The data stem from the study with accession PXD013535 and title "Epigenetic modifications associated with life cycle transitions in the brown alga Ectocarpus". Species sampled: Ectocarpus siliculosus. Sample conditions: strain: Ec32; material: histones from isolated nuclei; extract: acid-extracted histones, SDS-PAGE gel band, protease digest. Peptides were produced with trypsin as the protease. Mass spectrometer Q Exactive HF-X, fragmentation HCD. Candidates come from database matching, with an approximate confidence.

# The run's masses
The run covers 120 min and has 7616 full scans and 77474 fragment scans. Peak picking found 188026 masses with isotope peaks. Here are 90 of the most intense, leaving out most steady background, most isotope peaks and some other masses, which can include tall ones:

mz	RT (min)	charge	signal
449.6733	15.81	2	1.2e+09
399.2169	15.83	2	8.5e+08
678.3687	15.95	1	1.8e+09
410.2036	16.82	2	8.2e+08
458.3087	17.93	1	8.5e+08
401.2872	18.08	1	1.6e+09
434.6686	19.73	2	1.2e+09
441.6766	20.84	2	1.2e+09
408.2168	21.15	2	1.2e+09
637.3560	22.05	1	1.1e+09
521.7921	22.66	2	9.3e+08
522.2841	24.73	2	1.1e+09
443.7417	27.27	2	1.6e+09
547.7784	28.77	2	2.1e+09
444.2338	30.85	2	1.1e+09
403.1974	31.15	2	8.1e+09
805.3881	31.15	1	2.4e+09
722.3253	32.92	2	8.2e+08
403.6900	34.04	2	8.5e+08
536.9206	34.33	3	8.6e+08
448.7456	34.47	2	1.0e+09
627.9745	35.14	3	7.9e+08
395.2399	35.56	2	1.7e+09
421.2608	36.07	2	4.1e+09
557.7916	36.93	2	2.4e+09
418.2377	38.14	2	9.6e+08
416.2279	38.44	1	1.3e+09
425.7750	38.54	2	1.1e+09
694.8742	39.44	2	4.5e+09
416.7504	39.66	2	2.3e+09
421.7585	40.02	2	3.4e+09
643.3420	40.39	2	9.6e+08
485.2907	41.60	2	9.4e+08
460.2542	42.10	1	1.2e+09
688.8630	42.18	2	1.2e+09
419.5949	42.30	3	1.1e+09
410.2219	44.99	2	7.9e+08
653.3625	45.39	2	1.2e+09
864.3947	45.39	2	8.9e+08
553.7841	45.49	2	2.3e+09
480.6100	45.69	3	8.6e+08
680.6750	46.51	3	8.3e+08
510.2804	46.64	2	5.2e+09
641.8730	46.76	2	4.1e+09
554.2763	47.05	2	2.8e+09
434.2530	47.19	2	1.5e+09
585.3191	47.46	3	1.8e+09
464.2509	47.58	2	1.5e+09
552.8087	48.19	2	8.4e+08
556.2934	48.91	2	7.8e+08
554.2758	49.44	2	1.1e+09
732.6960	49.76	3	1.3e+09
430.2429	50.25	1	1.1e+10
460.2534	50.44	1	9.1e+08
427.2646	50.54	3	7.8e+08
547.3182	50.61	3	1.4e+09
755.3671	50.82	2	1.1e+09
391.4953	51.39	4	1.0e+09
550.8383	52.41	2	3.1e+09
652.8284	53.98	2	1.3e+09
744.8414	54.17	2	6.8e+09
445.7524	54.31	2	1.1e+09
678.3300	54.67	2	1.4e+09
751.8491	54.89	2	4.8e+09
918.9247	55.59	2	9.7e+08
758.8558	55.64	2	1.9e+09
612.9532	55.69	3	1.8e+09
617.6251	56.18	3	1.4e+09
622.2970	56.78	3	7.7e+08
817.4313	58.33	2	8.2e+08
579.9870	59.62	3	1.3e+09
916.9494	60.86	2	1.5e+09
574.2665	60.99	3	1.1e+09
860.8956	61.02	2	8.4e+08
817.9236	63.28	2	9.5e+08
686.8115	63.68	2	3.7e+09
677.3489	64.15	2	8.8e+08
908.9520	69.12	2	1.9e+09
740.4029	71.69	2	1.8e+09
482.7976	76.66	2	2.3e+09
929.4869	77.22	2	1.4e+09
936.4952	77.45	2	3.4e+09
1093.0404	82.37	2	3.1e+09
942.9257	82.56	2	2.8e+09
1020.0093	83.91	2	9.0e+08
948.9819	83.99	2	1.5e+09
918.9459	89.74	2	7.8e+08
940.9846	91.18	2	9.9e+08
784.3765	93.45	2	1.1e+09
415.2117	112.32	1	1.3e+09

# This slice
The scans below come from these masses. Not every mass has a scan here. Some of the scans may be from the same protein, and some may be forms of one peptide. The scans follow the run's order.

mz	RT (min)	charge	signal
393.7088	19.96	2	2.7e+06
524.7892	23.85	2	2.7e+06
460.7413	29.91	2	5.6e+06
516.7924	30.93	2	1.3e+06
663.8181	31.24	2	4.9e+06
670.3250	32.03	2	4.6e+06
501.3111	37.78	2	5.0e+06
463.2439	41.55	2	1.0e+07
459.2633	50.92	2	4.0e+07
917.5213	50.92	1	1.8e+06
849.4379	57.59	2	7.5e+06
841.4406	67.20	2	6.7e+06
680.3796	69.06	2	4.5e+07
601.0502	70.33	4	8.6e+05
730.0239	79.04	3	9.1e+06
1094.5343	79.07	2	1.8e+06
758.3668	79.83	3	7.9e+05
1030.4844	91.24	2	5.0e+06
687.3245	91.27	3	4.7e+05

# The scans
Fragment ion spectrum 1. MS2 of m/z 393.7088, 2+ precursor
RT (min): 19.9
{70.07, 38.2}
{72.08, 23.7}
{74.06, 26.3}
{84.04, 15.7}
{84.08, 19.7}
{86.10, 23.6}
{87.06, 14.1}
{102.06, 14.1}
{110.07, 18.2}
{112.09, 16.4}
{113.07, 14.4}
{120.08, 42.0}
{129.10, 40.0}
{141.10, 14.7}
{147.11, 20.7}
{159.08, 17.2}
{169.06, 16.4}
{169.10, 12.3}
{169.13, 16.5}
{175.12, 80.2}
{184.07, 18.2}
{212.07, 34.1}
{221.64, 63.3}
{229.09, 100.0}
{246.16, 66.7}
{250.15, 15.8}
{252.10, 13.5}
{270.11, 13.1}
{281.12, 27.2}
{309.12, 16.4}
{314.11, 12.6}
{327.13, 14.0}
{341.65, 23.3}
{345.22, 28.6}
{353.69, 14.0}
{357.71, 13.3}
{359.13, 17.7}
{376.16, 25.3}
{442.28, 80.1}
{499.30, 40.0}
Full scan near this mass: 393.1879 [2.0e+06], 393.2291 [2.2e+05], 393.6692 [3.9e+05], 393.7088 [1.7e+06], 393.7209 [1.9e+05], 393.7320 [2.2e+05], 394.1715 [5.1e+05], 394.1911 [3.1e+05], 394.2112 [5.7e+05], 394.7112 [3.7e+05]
Peak labels:
  175.12 y1
  246.16 y2
  345.22 y3
  442.28 y4
  221.64 y4++
  499.30 y5
  250.15 y5++
  169.06 b2-H2O
  270.11 b3-H2O
  327.13 b4-H2O
  102.06 a1
  159.08 a2
  70.07 P immonium
  72.08 V immonium
  74.06 T immonium
  84.04 E-H2O immonium
  112.09 R-NH3 immonium
Candidates, best first:
1) EGTGPVAR [99%]
Source protein: peptidylprolyl isomerase (Esi_0002_0313, D7FQE6)

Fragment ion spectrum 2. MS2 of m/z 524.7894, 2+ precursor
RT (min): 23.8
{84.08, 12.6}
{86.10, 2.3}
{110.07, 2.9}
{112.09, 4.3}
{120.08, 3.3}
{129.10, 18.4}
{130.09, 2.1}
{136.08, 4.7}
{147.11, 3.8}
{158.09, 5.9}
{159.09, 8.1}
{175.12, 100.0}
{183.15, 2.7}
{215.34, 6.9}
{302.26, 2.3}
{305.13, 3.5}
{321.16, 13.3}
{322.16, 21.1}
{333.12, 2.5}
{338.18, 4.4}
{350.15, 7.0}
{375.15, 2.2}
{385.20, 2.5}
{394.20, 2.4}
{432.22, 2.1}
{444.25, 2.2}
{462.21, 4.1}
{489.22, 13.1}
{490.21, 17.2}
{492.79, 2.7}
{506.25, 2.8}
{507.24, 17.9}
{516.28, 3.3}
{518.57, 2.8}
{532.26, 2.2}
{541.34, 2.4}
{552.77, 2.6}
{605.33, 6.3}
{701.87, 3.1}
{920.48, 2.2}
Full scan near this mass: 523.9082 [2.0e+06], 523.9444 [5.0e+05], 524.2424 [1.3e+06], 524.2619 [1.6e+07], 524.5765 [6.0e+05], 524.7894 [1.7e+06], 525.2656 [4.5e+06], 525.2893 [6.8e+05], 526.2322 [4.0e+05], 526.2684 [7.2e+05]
Peak labels:
  147.11 y1
  605.33 y5
  920.48 y8
  444.25 b4
  129.10 y1-H2O
  130.09 y1-NH3
  541.34 y5-CH4SO
  492.79 precursor-CH4SO++
  516.28 precursor-NH3++
  84.08 K-NH3 immonium
  86.10 L/I immonium
Candidates, best first:
1) KTVDPM(ox)TLK [90%]
Source protein: Small ribosomal subunit protein eS1 (Esi_0144_0039, D7FKH7)

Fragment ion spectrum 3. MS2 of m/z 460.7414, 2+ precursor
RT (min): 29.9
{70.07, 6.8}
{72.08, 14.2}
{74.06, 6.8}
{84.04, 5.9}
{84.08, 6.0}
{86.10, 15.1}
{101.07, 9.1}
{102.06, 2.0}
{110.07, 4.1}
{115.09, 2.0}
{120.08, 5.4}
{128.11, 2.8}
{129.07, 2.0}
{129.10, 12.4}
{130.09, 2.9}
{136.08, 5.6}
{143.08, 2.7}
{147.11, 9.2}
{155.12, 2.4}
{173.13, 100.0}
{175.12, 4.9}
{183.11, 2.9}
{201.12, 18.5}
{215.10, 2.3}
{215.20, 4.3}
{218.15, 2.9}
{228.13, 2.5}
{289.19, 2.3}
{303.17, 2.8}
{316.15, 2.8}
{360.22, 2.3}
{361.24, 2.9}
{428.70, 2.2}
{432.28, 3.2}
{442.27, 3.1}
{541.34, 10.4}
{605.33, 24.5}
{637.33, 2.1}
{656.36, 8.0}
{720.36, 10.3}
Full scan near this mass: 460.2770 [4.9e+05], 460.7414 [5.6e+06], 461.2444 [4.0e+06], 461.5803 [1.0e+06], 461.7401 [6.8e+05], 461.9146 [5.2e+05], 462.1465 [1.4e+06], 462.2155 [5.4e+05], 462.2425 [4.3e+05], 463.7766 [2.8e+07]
Relative to scan 2, the neutral mass is about 128.10 Da lighter. Recurring here: scan 2's y1 and y5. Moved by the same mass: that scan's b4 to 316.15 (b3 here).
Peak labels:
  147.11 y1
  361.24 y3
  605.33 y5
  303.17 y5++
  720.36 y6
  201.12 b2
  316.15 b3
  129.10 y1-H2O
  130.09 y1-NH3
  541.34 y5-CH4SO
  656.36 y6-CH4SO
  183.11 b2-H2O
  74.06 a1
  173.13 a2
  215.10 internal VD
  70.07 P immonium
  72.08 V immonium
  84.08 K-NH3 immonium
  86.10 L/I immonium
Candidates, best first:
1) TVDPM(ox)TLK [98%]
Source protein: Small ribosomal subunit protein eS1 (Esi_0144_0039, D7FKH7)

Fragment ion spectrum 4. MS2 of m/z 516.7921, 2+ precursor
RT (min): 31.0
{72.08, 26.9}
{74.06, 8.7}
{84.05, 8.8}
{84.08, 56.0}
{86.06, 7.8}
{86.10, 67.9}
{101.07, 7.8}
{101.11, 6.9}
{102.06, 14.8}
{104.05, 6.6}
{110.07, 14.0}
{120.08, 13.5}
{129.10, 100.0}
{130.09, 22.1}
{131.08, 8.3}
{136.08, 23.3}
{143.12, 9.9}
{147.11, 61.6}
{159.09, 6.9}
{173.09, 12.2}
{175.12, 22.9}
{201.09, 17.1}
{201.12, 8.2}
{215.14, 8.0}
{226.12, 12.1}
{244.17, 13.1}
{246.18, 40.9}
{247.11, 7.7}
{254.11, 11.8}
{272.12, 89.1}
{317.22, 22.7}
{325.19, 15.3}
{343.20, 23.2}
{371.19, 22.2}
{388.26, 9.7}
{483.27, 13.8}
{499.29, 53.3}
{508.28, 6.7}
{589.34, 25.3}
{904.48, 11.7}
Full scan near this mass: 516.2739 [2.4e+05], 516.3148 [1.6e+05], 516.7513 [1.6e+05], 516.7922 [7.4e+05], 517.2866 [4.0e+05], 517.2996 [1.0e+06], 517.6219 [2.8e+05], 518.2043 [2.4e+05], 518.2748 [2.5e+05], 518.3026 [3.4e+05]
Compared with scan 2, the neutral mass is about 15.99 Da lighter. Recurring here: scan 2's y1. Moved by the same mass: that scan's y5 to 589.34, y8 to 904.48.
Peak labels:
  147.11 y1
  589.34 y5
  904.48 y8
  129.10 y1-H2O
  130.09 y1-NH3
  101.11 a1
  508.28 precursor-NH3++
  72.08 V immonium
  74.06 T immonium
  84.08 K-NH3 immonium
  86.10 L/I immonium
  104.05 M immonium
Candidates, best first:
1) KTVDPMTLK [90%]
Source protein: Small ribosomal subunit protein eS1 (Esi_0144_0039, D7FKH7)

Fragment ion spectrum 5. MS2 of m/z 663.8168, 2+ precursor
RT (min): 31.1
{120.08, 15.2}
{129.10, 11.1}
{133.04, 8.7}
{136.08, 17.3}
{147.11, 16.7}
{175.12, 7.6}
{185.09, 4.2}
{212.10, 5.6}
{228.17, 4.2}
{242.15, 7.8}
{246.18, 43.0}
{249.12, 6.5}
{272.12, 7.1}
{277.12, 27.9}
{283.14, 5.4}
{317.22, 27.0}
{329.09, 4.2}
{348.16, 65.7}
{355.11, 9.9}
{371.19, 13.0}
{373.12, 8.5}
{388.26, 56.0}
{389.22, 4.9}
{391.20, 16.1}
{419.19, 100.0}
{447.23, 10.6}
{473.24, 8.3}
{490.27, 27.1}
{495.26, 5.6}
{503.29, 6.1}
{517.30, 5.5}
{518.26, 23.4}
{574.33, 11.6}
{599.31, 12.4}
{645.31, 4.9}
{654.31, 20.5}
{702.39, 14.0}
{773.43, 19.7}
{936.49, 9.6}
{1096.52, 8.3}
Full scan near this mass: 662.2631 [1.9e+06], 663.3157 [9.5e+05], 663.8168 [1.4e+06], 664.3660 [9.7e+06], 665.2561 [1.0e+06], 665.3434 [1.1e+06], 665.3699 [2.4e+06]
Peak labels:
  175.12 y1
  503.29 y4
  574.33 y5
  702.39 y6
  773.43 y7
  936.49 y8
  1096.52 y9
  212.10 b2-H2O
  373.12 b3-NH3
  654.31 precursor-H2O++
  133.04 C(cam) immonium
  136.08 Y immonium
Candidates, best first:
1) QTC(cam)YAQASQIR with an M+1 precursor [99%]
Source protein: Small ribosomal subunit protein eS1 (Esi_0144_0039, D7FKH7)

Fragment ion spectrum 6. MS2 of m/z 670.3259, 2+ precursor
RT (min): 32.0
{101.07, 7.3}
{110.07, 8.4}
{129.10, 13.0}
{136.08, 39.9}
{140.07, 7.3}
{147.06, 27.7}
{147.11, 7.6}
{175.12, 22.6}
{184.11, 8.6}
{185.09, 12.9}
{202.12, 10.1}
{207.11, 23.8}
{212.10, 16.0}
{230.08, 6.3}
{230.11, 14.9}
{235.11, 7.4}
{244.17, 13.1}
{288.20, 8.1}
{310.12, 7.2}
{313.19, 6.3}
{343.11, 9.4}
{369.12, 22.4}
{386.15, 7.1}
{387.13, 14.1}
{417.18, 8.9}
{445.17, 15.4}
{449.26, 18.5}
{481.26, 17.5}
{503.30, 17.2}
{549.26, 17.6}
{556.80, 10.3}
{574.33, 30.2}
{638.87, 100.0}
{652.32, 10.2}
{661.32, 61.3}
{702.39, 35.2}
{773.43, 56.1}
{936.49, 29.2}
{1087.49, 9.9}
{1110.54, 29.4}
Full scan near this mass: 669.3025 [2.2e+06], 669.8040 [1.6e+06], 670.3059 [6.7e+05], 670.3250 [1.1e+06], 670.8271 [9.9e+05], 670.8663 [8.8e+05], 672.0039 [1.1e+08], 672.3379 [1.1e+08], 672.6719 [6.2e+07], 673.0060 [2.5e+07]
Peak labels:
  175.12 y1
  288.20 y2
  503.30 y4
  574.33 y5
  702.39 y6
  773.43 y7
  936.49 y8
  1110.54 y9
  230.11 b2
  212.10 b2-H2O
  386.15 b3-H2O
  387.13 b3-NH3
  101.07 a1
  202.12 a2
  661.32 precursor-H2O++
  207.11 internal YA-CO
  235.11 internal YA
  136.08 Y immonium
Candidates, best first:
1) QTC(pam)YAQASQIR [90%]
Source protein: Small ribosomal subunit protein eS1 (Esi_0144_0039, D7FKH7)

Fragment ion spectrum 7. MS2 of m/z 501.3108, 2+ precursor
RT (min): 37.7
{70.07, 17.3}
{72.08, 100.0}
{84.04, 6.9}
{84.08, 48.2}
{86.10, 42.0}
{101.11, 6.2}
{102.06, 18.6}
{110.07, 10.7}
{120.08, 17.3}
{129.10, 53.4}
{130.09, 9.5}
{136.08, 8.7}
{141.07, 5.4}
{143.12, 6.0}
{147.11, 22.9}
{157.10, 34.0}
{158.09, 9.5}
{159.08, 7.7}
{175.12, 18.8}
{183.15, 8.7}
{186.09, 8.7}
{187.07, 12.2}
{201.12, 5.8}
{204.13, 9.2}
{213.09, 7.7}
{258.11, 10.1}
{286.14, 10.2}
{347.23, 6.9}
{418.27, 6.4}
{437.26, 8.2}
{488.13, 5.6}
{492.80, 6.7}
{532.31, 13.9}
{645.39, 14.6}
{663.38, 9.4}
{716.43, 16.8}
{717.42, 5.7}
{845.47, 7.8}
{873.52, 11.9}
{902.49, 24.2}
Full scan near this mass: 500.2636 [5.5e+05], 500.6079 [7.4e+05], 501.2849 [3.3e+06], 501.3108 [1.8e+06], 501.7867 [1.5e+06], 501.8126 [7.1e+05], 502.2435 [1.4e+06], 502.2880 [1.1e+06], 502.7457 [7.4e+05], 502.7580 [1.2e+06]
Peak labels:
  147.11 y1
  204.13 y2
  663.38 y6
  873.52 y8
  437.26 y8++
  129.10 y1-H2O
  130.09 y1-NH3
  101.11 a1
  492.80 precursor-NH3++
  70.07 P immonium
  84.04 Q-NH3 immonium
  84.08 K-NH3 immonium
  86.10 L/I immonium
  120.08 F immonium
Candidates, best first:
1) KPIAFQLGK [99%]
Source protein: peptidylprolyl isomerase (Esi_0002_0313, D7FQE6)

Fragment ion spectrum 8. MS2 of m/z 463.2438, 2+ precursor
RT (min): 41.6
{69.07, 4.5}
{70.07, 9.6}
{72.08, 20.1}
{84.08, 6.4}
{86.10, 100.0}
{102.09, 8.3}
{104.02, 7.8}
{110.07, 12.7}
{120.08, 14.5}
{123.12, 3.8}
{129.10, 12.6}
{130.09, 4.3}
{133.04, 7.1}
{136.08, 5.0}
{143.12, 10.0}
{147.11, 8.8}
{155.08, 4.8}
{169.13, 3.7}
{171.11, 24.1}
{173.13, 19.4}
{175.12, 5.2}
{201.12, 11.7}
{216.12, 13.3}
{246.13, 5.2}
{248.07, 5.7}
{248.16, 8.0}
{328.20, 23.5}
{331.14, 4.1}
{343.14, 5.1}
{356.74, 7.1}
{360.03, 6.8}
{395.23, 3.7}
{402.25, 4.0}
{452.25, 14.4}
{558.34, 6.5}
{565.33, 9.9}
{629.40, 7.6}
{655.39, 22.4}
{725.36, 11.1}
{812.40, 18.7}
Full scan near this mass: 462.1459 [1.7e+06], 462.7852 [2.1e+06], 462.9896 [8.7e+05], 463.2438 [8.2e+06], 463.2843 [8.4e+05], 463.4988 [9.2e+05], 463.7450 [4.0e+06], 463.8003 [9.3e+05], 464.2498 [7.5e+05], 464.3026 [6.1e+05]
Peak labels:
  147.11 y1
  248.16 y2
  395.23 y3
  452.25 y4
  565.33 y5
  725.36 y6
  812.40 y7
  201.12 b2
  129.10 y1-H2O
  130.09 y1-NH3
  343.14 b3-H2O
  173.13 a2
  143.12 internal IG-CO
  171.11 internal IG
  248.07 internal SC(cam)
  331.14 internal C(cam)IG
  84.08 K-NH3 immonium
  86.10 L/I immonium
  120.08 F immonium
  133.04 C(cam) immonium
Candidates, best first:
1) ISC(cam)IGFTK [99%]
Source protein: Small ribosomal subunit protein eS1 (Esi_0144_0039, D7FKH7)

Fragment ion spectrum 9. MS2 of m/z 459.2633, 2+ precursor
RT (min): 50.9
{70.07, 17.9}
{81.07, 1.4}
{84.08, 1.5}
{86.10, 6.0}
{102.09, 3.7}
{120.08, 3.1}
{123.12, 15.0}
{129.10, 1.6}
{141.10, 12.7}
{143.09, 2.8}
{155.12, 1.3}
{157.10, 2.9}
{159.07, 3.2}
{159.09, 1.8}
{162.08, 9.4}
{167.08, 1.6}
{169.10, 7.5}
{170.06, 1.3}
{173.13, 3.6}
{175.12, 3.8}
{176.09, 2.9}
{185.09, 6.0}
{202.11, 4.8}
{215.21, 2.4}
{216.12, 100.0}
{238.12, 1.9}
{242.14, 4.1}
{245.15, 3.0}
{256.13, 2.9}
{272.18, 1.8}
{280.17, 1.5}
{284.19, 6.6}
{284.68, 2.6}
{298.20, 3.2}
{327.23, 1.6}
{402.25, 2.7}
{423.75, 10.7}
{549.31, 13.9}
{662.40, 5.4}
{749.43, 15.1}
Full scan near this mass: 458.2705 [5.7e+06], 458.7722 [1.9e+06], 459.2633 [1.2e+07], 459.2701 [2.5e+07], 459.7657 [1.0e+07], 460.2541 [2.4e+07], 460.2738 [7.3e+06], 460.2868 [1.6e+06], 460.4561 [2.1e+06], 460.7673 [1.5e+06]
Peak labels:
  175.12 y1
  402.25 y3
  549.31 y4
  662.40 y5
  749.43 y6
  423.75 y7++
  169.10 b2
  256.13 b3
  238.12 b3-H2O
  141.10 a2
  70.07 P immonium
  86.10 L/I immonium
  120.08 F immonium
Candidates, best first:
1) APSIFQVR [99%]
Source protein: Small ribosomal subunit protein eS1 (Esi_0144_0039, D7FKH7)

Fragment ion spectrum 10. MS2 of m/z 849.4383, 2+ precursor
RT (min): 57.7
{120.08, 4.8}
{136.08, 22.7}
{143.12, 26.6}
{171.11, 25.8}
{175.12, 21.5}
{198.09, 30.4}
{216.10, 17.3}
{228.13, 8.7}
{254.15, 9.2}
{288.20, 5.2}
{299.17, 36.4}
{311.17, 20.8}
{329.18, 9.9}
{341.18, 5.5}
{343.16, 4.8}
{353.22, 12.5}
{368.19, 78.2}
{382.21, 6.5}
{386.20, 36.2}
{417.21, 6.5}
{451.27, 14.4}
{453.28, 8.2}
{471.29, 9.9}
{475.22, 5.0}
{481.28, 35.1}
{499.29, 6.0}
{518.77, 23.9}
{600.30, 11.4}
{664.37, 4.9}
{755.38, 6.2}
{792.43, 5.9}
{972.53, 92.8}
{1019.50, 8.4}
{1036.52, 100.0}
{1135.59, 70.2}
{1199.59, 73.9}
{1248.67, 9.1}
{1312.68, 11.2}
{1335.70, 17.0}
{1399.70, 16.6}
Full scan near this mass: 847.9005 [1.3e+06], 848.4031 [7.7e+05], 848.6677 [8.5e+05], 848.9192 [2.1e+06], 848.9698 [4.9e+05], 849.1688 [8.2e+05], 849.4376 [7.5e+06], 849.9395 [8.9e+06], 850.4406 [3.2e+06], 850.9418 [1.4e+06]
Peak labels:
  175.12 y1
  288.20 y2
  451.27 y3
  664.37 y5
  792.43 y6
  1036.52 y8
  518.77 y8++
  1199.59 y9
  600.30 y9++
  1312.68 y10
  1399.70 y11
  171.11 b2
  299.17 b3
  386.20 b4
  499.29 b5
  972.53 y8-CH4SO
  1019.50 y8-NH3
  1135.59 y9-CH4SO
  1248.67 y10-CH4SO
  1335.70 y11-CH4SO
  755.38 y12-H2O++
  368.19 b4-H2O
  481.28 b5-H2O
  143.12 a2
  471.29 a5
  198.09 internal QS-H2O
  216.10 internal QS
  228.13 internal VQ
  311.17 internal QSI-H2O
  329.18 internal QSI
  136.08 Y immonium
Candidates, best first:
1) AVQSIYPM(ox)QNVYIR [99%]
Source protein: Small ribosomal subunit protein eS1 (Esi_0144_0039, D7FKH7)

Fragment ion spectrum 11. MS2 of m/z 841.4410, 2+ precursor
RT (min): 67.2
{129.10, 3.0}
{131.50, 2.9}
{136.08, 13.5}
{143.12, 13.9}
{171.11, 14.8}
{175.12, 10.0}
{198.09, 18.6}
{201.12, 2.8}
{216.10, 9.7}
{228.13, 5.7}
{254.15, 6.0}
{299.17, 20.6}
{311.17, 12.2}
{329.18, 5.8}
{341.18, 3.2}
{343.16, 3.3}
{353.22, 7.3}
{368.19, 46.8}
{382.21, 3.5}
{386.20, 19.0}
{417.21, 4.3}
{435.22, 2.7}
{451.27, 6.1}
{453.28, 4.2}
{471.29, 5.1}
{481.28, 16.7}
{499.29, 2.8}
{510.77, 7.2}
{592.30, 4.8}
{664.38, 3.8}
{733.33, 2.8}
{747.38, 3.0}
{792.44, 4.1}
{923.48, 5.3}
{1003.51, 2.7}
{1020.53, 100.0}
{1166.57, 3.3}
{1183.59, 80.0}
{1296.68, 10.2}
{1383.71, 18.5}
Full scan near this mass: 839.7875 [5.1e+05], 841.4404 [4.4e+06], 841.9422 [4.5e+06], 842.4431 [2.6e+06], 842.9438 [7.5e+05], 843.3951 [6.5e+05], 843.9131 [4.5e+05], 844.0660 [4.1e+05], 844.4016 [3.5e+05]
Compared with scan 10, the neutral mass is about 15.99 Da lighter. Recurring here: scan 10's b2, b3, b4, b5, y1, y3, y5 and y6. Moved by the same mass, divided by the ion's charge: that scan's y8 to 1020.53, y8++ to 510.77, y9 to 1183.59, y9++ to 592.30, y10 to 1296.68.
Peak labels:
  175.12 y1
  451.27 y3
  664.38 y5
  792.44 y6
  923.48 y7
  1020.53 y8
  510.77 y8++
  1183.59 y9
  592.30 y9++
  1296.68 y10
  1383.71 y11
  171.11 b2
  299.17 b3
  386.20 b4
  499.29 b5
  1003.51 y8-NH3
  1166.57 y9-NH3
  747.38 y12-H2O++
  368.19 b4-H2O
  481.28 b5-H2O
  143.12 a2
  471.29 a5
  198.09 internal QS-H2O
  201.12 internal SI
  216.10 internal QS
  228.13 internal VQ
  311.17 internal QSI-H2O
  329.18 internal QSI
  733.33 internal PMQNVY
  136.08 Y immonium
Candidates, best first:
1) AVQSIYPMQNVYIR [99%]
Source protein: Small ribosomal subunit protein eS1 (Esi_0144_0039, D7FKH7)

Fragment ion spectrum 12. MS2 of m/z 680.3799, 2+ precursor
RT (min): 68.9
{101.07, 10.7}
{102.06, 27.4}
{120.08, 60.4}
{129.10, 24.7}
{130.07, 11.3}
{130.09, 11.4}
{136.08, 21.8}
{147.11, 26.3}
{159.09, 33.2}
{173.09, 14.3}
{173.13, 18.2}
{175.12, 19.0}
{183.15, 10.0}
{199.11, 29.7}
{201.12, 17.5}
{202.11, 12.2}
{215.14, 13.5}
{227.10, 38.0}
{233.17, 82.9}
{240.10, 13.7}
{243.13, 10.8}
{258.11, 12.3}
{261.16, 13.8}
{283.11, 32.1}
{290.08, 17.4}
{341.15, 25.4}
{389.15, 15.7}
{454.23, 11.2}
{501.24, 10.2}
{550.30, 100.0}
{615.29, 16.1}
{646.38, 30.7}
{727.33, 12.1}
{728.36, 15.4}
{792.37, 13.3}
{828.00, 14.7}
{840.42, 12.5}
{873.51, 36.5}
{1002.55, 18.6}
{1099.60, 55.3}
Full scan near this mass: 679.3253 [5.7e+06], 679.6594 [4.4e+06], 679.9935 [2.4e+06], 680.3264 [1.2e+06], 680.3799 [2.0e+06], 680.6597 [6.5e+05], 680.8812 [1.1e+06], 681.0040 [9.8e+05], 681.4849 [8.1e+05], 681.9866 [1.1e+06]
Peak labels:
  147.11 y1
  646.38 y6
  873.51 y8
  1002.55 y9
  1099.60 y10
  550.30 y10++
  261.16 b2
  129.10 y1-H2O
  130.09 y1-NH3
  233.17 a2
  173.13 internal IS-CO
  199.11 internal PE-CO
  201.12 internal IS
  215.14 internal EI-CO
  227.10 internal PE
  243.13 internal EI
  341.15 internal PEN
  454.23 internal IPEN
  102.06 E immonium
  120.08 F immonium
Candidates, best first:
1) FIPENISGEILK [90%]
Source protein: Small ribosomal subunit protein eS1 (Esi_0144_0039, D7FKH7)

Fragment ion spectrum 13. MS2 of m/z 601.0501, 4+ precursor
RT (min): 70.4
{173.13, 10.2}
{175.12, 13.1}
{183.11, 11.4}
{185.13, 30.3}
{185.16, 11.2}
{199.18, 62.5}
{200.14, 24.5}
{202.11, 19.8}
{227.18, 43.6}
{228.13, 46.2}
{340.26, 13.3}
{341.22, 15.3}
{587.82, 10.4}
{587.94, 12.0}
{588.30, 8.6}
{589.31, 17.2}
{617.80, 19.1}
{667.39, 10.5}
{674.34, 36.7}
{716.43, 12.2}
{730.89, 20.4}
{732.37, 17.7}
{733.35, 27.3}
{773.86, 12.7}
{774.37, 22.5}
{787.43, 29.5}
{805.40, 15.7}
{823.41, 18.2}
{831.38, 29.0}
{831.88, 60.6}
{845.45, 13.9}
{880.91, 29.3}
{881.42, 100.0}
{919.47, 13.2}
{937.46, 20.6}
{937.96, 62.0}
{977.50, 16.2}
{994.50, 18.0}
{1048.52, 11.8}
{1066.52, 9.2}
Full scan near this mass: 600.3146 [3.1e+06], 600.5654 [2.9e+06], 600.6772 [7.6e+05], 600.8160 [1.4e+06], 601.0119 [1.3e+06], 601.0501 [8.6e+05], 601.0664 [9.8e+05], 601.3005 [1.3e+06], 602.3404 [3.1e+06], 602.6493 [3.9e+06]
Peak labels:
  1066.52 y9
  733.35 y13++
  589.31 b5
  823.41 b7
  1048.52 y9-H2O
  805.40 b7-H2O
  919.47 b8-NH3
Candidates, best first:
1) GRVFEFSLGDLNADEDLGYRK [60%]
2) something else [40%]
Source protein: Small ribosomal subunit protein eS1 (Esi_0144_0039, D7FKH7), if the peptide is right

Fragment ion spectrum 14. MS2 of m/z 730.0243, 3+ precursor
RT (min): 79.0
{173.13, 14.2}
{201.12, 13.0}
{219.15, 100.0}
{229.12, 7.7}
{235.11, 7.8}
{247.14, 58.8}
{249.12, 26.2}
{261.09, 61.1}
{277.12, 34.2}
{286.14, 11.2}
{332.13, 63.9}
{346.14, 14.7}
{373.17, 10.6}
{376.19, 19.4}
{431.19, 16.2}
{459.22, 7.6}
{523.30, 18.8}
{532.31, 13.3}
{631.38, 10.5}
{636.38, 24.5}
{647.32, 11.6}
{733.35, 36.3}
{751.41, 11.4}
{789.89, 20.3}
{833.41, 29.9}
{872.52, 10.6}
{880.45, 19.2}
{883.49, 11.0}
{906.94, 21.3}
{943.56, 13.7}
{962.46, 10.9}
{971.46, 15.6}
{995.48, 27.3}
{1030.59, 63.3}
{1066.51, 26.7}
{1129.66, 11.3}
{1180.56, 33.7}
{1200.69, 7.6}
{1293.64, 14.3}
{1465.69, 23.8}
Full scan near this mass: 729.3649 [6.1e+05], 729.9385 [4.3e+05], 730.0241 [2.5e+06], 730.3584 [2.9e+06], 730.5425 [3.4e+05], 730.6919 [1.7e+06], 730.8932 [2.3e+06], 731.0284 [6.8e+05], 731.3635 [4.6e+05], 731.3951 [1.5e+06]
Peak labels:
  523.30 y4
  636.38 y5
  751.41 y6
  880.45 y7
  995.48 y8
  1066.51 y9
  1180.56 y10
  1293.64 y11
  647.32 y11++
  1465.69 y13
  733.35 y13++
  789.89 y14++
  833.41 y15++
  906.94 y16++
  971.46 y17++
  247.14 b2
  376.19 b3
  962.46 y17-H2O++
  219.15 a2
  173.13 internal SL-CO
  201.12 internal SL
  229.12 internal DL
  235.11 internal FS
  249.12 internal FE-CO
  277.12 internal FE
  286.14 internal LGD
  373.17 internal SLGD
Candidates, best first:
1) VFEFSLGDLNADEDLGYRK [99%]
Source protein: Small ribosomal subunit protein eS1 (Esi_0144_0039, D7FKH7)

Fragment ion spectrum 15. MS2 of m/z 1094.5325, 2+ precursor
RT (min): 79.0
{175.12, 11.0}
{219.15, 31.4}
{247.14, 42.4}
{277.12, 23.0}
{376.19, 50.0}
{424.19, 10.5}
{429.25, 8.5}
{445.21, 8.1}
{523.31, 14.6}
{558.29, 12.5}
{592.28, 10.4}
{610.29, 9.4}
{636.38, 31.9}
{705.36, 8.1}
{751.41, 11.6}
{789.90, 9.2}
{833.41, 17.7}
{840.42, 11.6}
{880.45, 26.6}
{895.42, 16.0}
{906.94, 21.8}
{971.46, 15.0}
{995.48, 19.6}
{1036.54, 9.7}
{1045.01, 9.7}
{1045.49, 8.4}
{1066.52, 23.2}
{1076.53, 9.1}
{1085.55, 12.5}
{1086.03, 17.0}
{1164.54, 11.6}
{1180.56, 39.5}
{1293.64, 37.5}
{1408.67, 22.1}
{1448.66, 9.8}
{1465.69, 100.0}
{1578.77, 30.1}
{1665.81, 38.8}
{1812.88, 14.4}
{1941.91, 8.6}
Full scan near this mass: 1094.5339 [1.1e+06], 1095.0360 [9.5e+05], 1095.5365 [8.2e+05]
The same neutral mass as scan 14, at another charge and at about the same time. Recurring here: scan 14's y9, y10, y11, y13, y14++, y15++, y16++ and y17++.
Peak labels:
  636.38 y5
  751.41 y6
  880.45 y7
  995.48 y8
  1066.52 y9
  1180.56 y10
  1293.64 y11
  1408.67 y12
  1465.69 y13
  1578.77 y14
  789.90 y14++
  1665.81 y15
  833.41 y15++
  1812.88 y16
  906.94 y16++
  1941.91 y17
  971.46 y17++
  1045.01 y18++
  247.14 b2
  376.19 b3
  610.29 b5
  895.42 b8
  1448.66 y13-NH3
  592.28 b5-H2O
  705.36 b6-H2O
  219.15 a2
  277.12 internal FE
  424.19 internal FEF
Candidates, best first:
1) VFEFSLGDLNADEDLGYRK [99%]
Source protein: Small ribosomal subunit protein eS1 (Esi_0144_0039, D7FKH7)

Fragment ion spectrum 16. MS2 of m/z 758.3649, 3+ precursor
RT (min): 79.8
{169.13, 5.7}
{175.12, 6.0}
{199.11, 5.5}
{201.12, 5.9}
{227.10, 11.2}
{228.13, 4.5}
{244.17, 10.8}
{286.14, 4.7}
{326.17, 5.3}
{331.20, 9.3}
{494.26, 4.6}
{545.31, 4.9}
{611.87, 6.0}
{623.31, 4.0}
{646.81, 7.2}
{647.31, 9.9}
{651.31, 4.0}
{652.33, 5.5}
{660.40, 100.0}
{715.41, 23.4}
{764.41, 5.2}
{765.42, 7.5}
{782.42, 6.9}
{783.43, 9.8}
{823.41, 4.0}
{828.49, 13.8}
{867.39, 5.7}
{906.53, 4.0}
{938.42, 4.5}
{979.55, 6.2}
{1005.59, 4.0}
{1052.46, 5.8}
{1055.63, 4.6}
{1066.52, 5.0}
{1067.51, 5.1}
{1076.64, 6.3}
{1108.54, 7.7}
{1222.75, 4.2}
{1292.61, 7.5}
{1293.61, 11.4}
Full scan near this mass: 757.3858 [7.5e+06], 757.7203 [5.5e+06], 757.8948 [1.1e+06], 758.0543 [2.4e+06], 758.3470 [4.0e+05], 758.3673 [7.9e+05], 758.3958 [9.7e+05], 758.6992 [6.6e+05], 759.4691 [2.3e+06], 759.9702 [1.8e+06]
Peak labels:
  175.12 y1
  623.31 y5
  867.39 y7
  938.42 y8
  1052.46 y9
  823.41 b7
  1108.54 b10
Candidates, best first:
1) GRVFEFSLGDLNADEDLGYR [90%]
Source protein: Small ribosomal subunit protein eS1 (Esi_0144_0039, D7FKH7)

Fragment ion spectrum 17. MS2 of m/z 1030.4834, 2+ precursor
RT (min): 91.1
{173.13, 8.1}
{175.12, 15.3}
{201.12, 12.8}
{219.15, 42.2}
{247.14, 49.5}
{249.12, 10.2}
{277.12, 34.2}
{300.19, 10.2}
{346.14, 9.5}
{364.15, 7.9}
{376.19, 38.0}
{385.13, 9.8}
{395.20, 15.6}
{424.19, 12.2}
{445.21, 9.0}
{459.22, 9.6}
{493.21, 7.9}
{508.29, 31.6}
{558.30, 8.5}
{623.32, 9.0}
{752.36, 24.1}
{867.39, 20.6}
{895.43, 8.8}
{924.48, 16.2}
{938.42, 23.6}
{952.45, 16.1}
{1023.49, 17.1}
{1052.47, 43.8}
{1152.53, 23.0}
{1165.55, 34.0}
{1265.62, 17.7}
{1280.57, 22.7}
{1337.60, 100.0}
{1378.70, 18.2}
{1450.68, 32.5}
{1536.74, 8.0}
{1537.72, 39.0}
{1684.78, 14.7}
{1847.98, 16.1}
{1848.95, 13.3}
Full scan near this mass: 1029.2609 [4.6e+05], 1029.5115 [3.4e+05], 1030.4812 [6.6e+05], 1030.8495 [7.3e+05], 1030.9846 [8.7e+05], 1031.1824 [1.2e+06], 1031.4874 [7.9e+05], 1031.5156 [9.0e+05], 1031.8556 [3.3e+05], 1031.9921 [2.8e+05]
Relative to scan 15, this peptide measures about 128.10 Da lighter. Recurring here: that scan's b2, b3 and b8. Moved by the same mass: scan 15's y5 to 508.29 (y4 here), y6 to 623.32 (y5 here), y7 to 752.36 (y6 here), y8 to 867.39 (y7 here), y9 to 938.42 (y8 here).
Peak labels:
  175.12 y1
  395.20 y3
  508.29 y4
  623.32 y5
  752.36 y6
  867.39 y7
  938.42 y8
  1052.47 y9
  1165.55 y10
  1280.57 y11
  1337.60 y12
  1450.68 y13
  1537.72 y14
  1684.78 y15
  247.14 b2
  376.19 b3
  895.43 b8
  219.15 a2
  173.13 internal SL-CO
  201.12 internal SL
  249.12 internal FE-CO
  277.12 internal FE
  346.14 internal EFS-H2O
  364.15 internal EFS
  424.19 internal FEF
Candidates, best first:
1) VFEFSLGDLNADEDLGYR [99%]
Source protein: Small ribosomal subunit protein eS1 (Esi_0144_0039, D7FKH7)
Probable co-eluting peptide: EGESIQAALDAASPGTTILIEAGTYHEAFK/3 at m/z 1030.85, with y8 952.45, y9 1023.49, y10 1152.53, y11 1265.62, y12 1378.70

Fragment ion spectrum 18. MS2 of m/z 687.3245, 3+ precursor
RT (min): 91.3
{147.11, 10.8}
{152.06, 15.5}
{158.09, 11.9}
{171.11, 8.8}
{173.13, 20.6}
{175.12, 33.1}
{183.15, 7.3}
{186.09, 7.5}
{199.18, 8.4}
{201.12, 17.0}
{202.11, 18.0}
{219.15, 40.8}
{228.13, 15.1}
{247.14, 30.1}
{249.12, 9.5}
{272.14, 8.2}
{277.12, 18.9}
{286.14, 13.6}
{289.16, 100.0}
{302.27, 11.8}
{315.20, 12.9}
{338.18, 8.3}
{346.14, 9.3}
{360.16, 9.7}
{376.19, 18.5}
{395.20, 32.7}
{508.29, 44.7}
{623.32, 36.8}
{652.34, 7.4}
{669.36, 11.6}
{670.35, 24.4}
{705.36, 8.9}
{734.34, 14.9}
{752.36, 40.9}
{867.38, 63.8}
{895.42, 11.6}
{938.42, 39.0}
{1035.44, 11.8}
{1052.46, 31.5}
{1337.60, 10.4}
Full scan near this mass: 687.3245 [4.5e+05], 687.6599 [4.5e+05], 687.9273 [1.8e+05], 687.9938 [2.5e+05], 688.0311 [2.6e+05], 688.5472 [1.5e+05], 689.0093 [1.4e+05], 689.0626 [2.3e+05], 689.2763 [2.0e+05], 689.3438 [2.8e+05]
The same neutral mass as scan 17, in a different charge state and at about the same time. Recurring here: that scan's y3, y4, y5, y6, y7, y8, y9 and y12.
Peak labels:
  175.12 y1
  338.18 y2
  395.20 y3
  508.29 y4
  623.32 y5
  752.36 y6
  867.38 y7
  938.42 y8
  1052.46 y9
  1337.60 y12
  247.14 b2
  376.19 b3
  895.42 b8
  158.09 y1-NH3
  734.34 y6-H2O
  1035.44 y9-NH3
  705.36 b6-H2O
  219.15 a2
  171.11 internal LG
  173.13 internal SL-CO
  186.09 internal NA
  201.12 internal SL
  228.13 internal LN
  249.12 internal FE-CO
  277.12 internal FE
  286.14 internal LGD
Candidates, best first:
1) VFEFSLGDLNADEDLGYR [99%]
Source protein: Small ribosomal subunit protein eS1 (Esi_0144_0039, D7FKH7)

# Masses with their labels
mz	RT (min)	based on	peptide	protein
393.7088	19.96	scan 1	EGTGPVAR	peptidylprolyl isomerase (D7FQE6)
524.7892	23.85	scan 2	KTVDPM(ox)TLK	Small ribosomal subunit protein eS1 (D7FKH7)
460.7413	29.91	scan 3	TVDPM(ox)TLK	Small ribosomal subunit protein eS1 (D7FKH7)
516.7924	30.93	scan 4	KTVDPMTLK	Small ribosomal subunit protein eS1 (D7FKH7)
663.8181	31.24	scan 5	QTC(cam)YAQASQIR with an M+1 precursor	Small ribosomal subunit protein eS1 (D7FKH7)
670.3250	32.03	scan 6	QTC(pam)YAQASQIR	Small ribosomal subunit protein eS1 (D7FKH7)
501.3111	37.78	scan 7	KPIAFQLGK	peptidylprolyl isomerase (D7FQE6)
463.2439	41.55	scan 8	ISC(cam)IGFTK	Small ribosomal subunit protein eS1 (D7FKH7)
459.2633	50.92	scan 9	APSIFQVR	Small ribosomal subunit protein eS1 (D7FKH7)
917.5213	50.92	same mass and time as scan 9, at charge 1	APSIFQVR	Small ribosomal subunit protein eS1 (D7FKH7)
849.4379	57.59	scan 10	AVQSIYPM(ox)QNVYIR	Small ribosomal subunit protein eS1 (D7FKH7)
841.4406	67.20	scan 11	AVQSIYPMQNVYIR	Small ribosomal subunit protein eS1 (D7FKH7)
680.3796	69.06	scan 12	FIPENISGEILK	Small ribosomal subunit protein eS1 (D7FKH7)
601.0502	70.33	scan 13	GRVFEFSLGDLNADEDLGYRK (uncertain)	Small ribosomal subunit protein eS1 (D7FKH7), if the peptide is right
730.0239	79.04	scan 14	VFEFSLGDLNADEDLGYRK	Small ribosomal subunit protein eS1 (D7FKH7)
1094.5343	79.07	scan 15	VFEFSLGDLNADEDLGYRK	Small ribosomal subunit protein eS1 (D7FKH7)
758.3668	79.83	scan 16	GRVFEFSLGDLNADEDLGYR	Small ribosomal subunit protein eS1 (D7FKH7)
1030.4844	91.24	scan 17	VFEFSLGDLNADEDLGYR	Small ribosomal subunit protein eS1 (D7FKH7)
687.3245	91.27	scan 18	VFEFSLGDLNADEDLGYR	Small ribosomal subunit protein eS1 (D7FKH7)

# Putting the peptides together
- Scans 1 and 7: 2 peptides of peptidylprolyl isomerase (Esi_0002_0313, D7FQE6). These scans cover residues 64-71 and 99-107 of its 170 residues.
- Scans 2, 3, 4, 5, 6, 8, 9, 10, 11, 12, 14, 15, 16, 17 and 18: 10 peptides of Small ribosomal subunit protein eS1 (Esi_0144_0039, D7FKH7). These scans cover residues 18-26, 33-40, 62-82, 136-143, 151-161 and 187-212 of its 257 residues. Scan 13 may belong here too.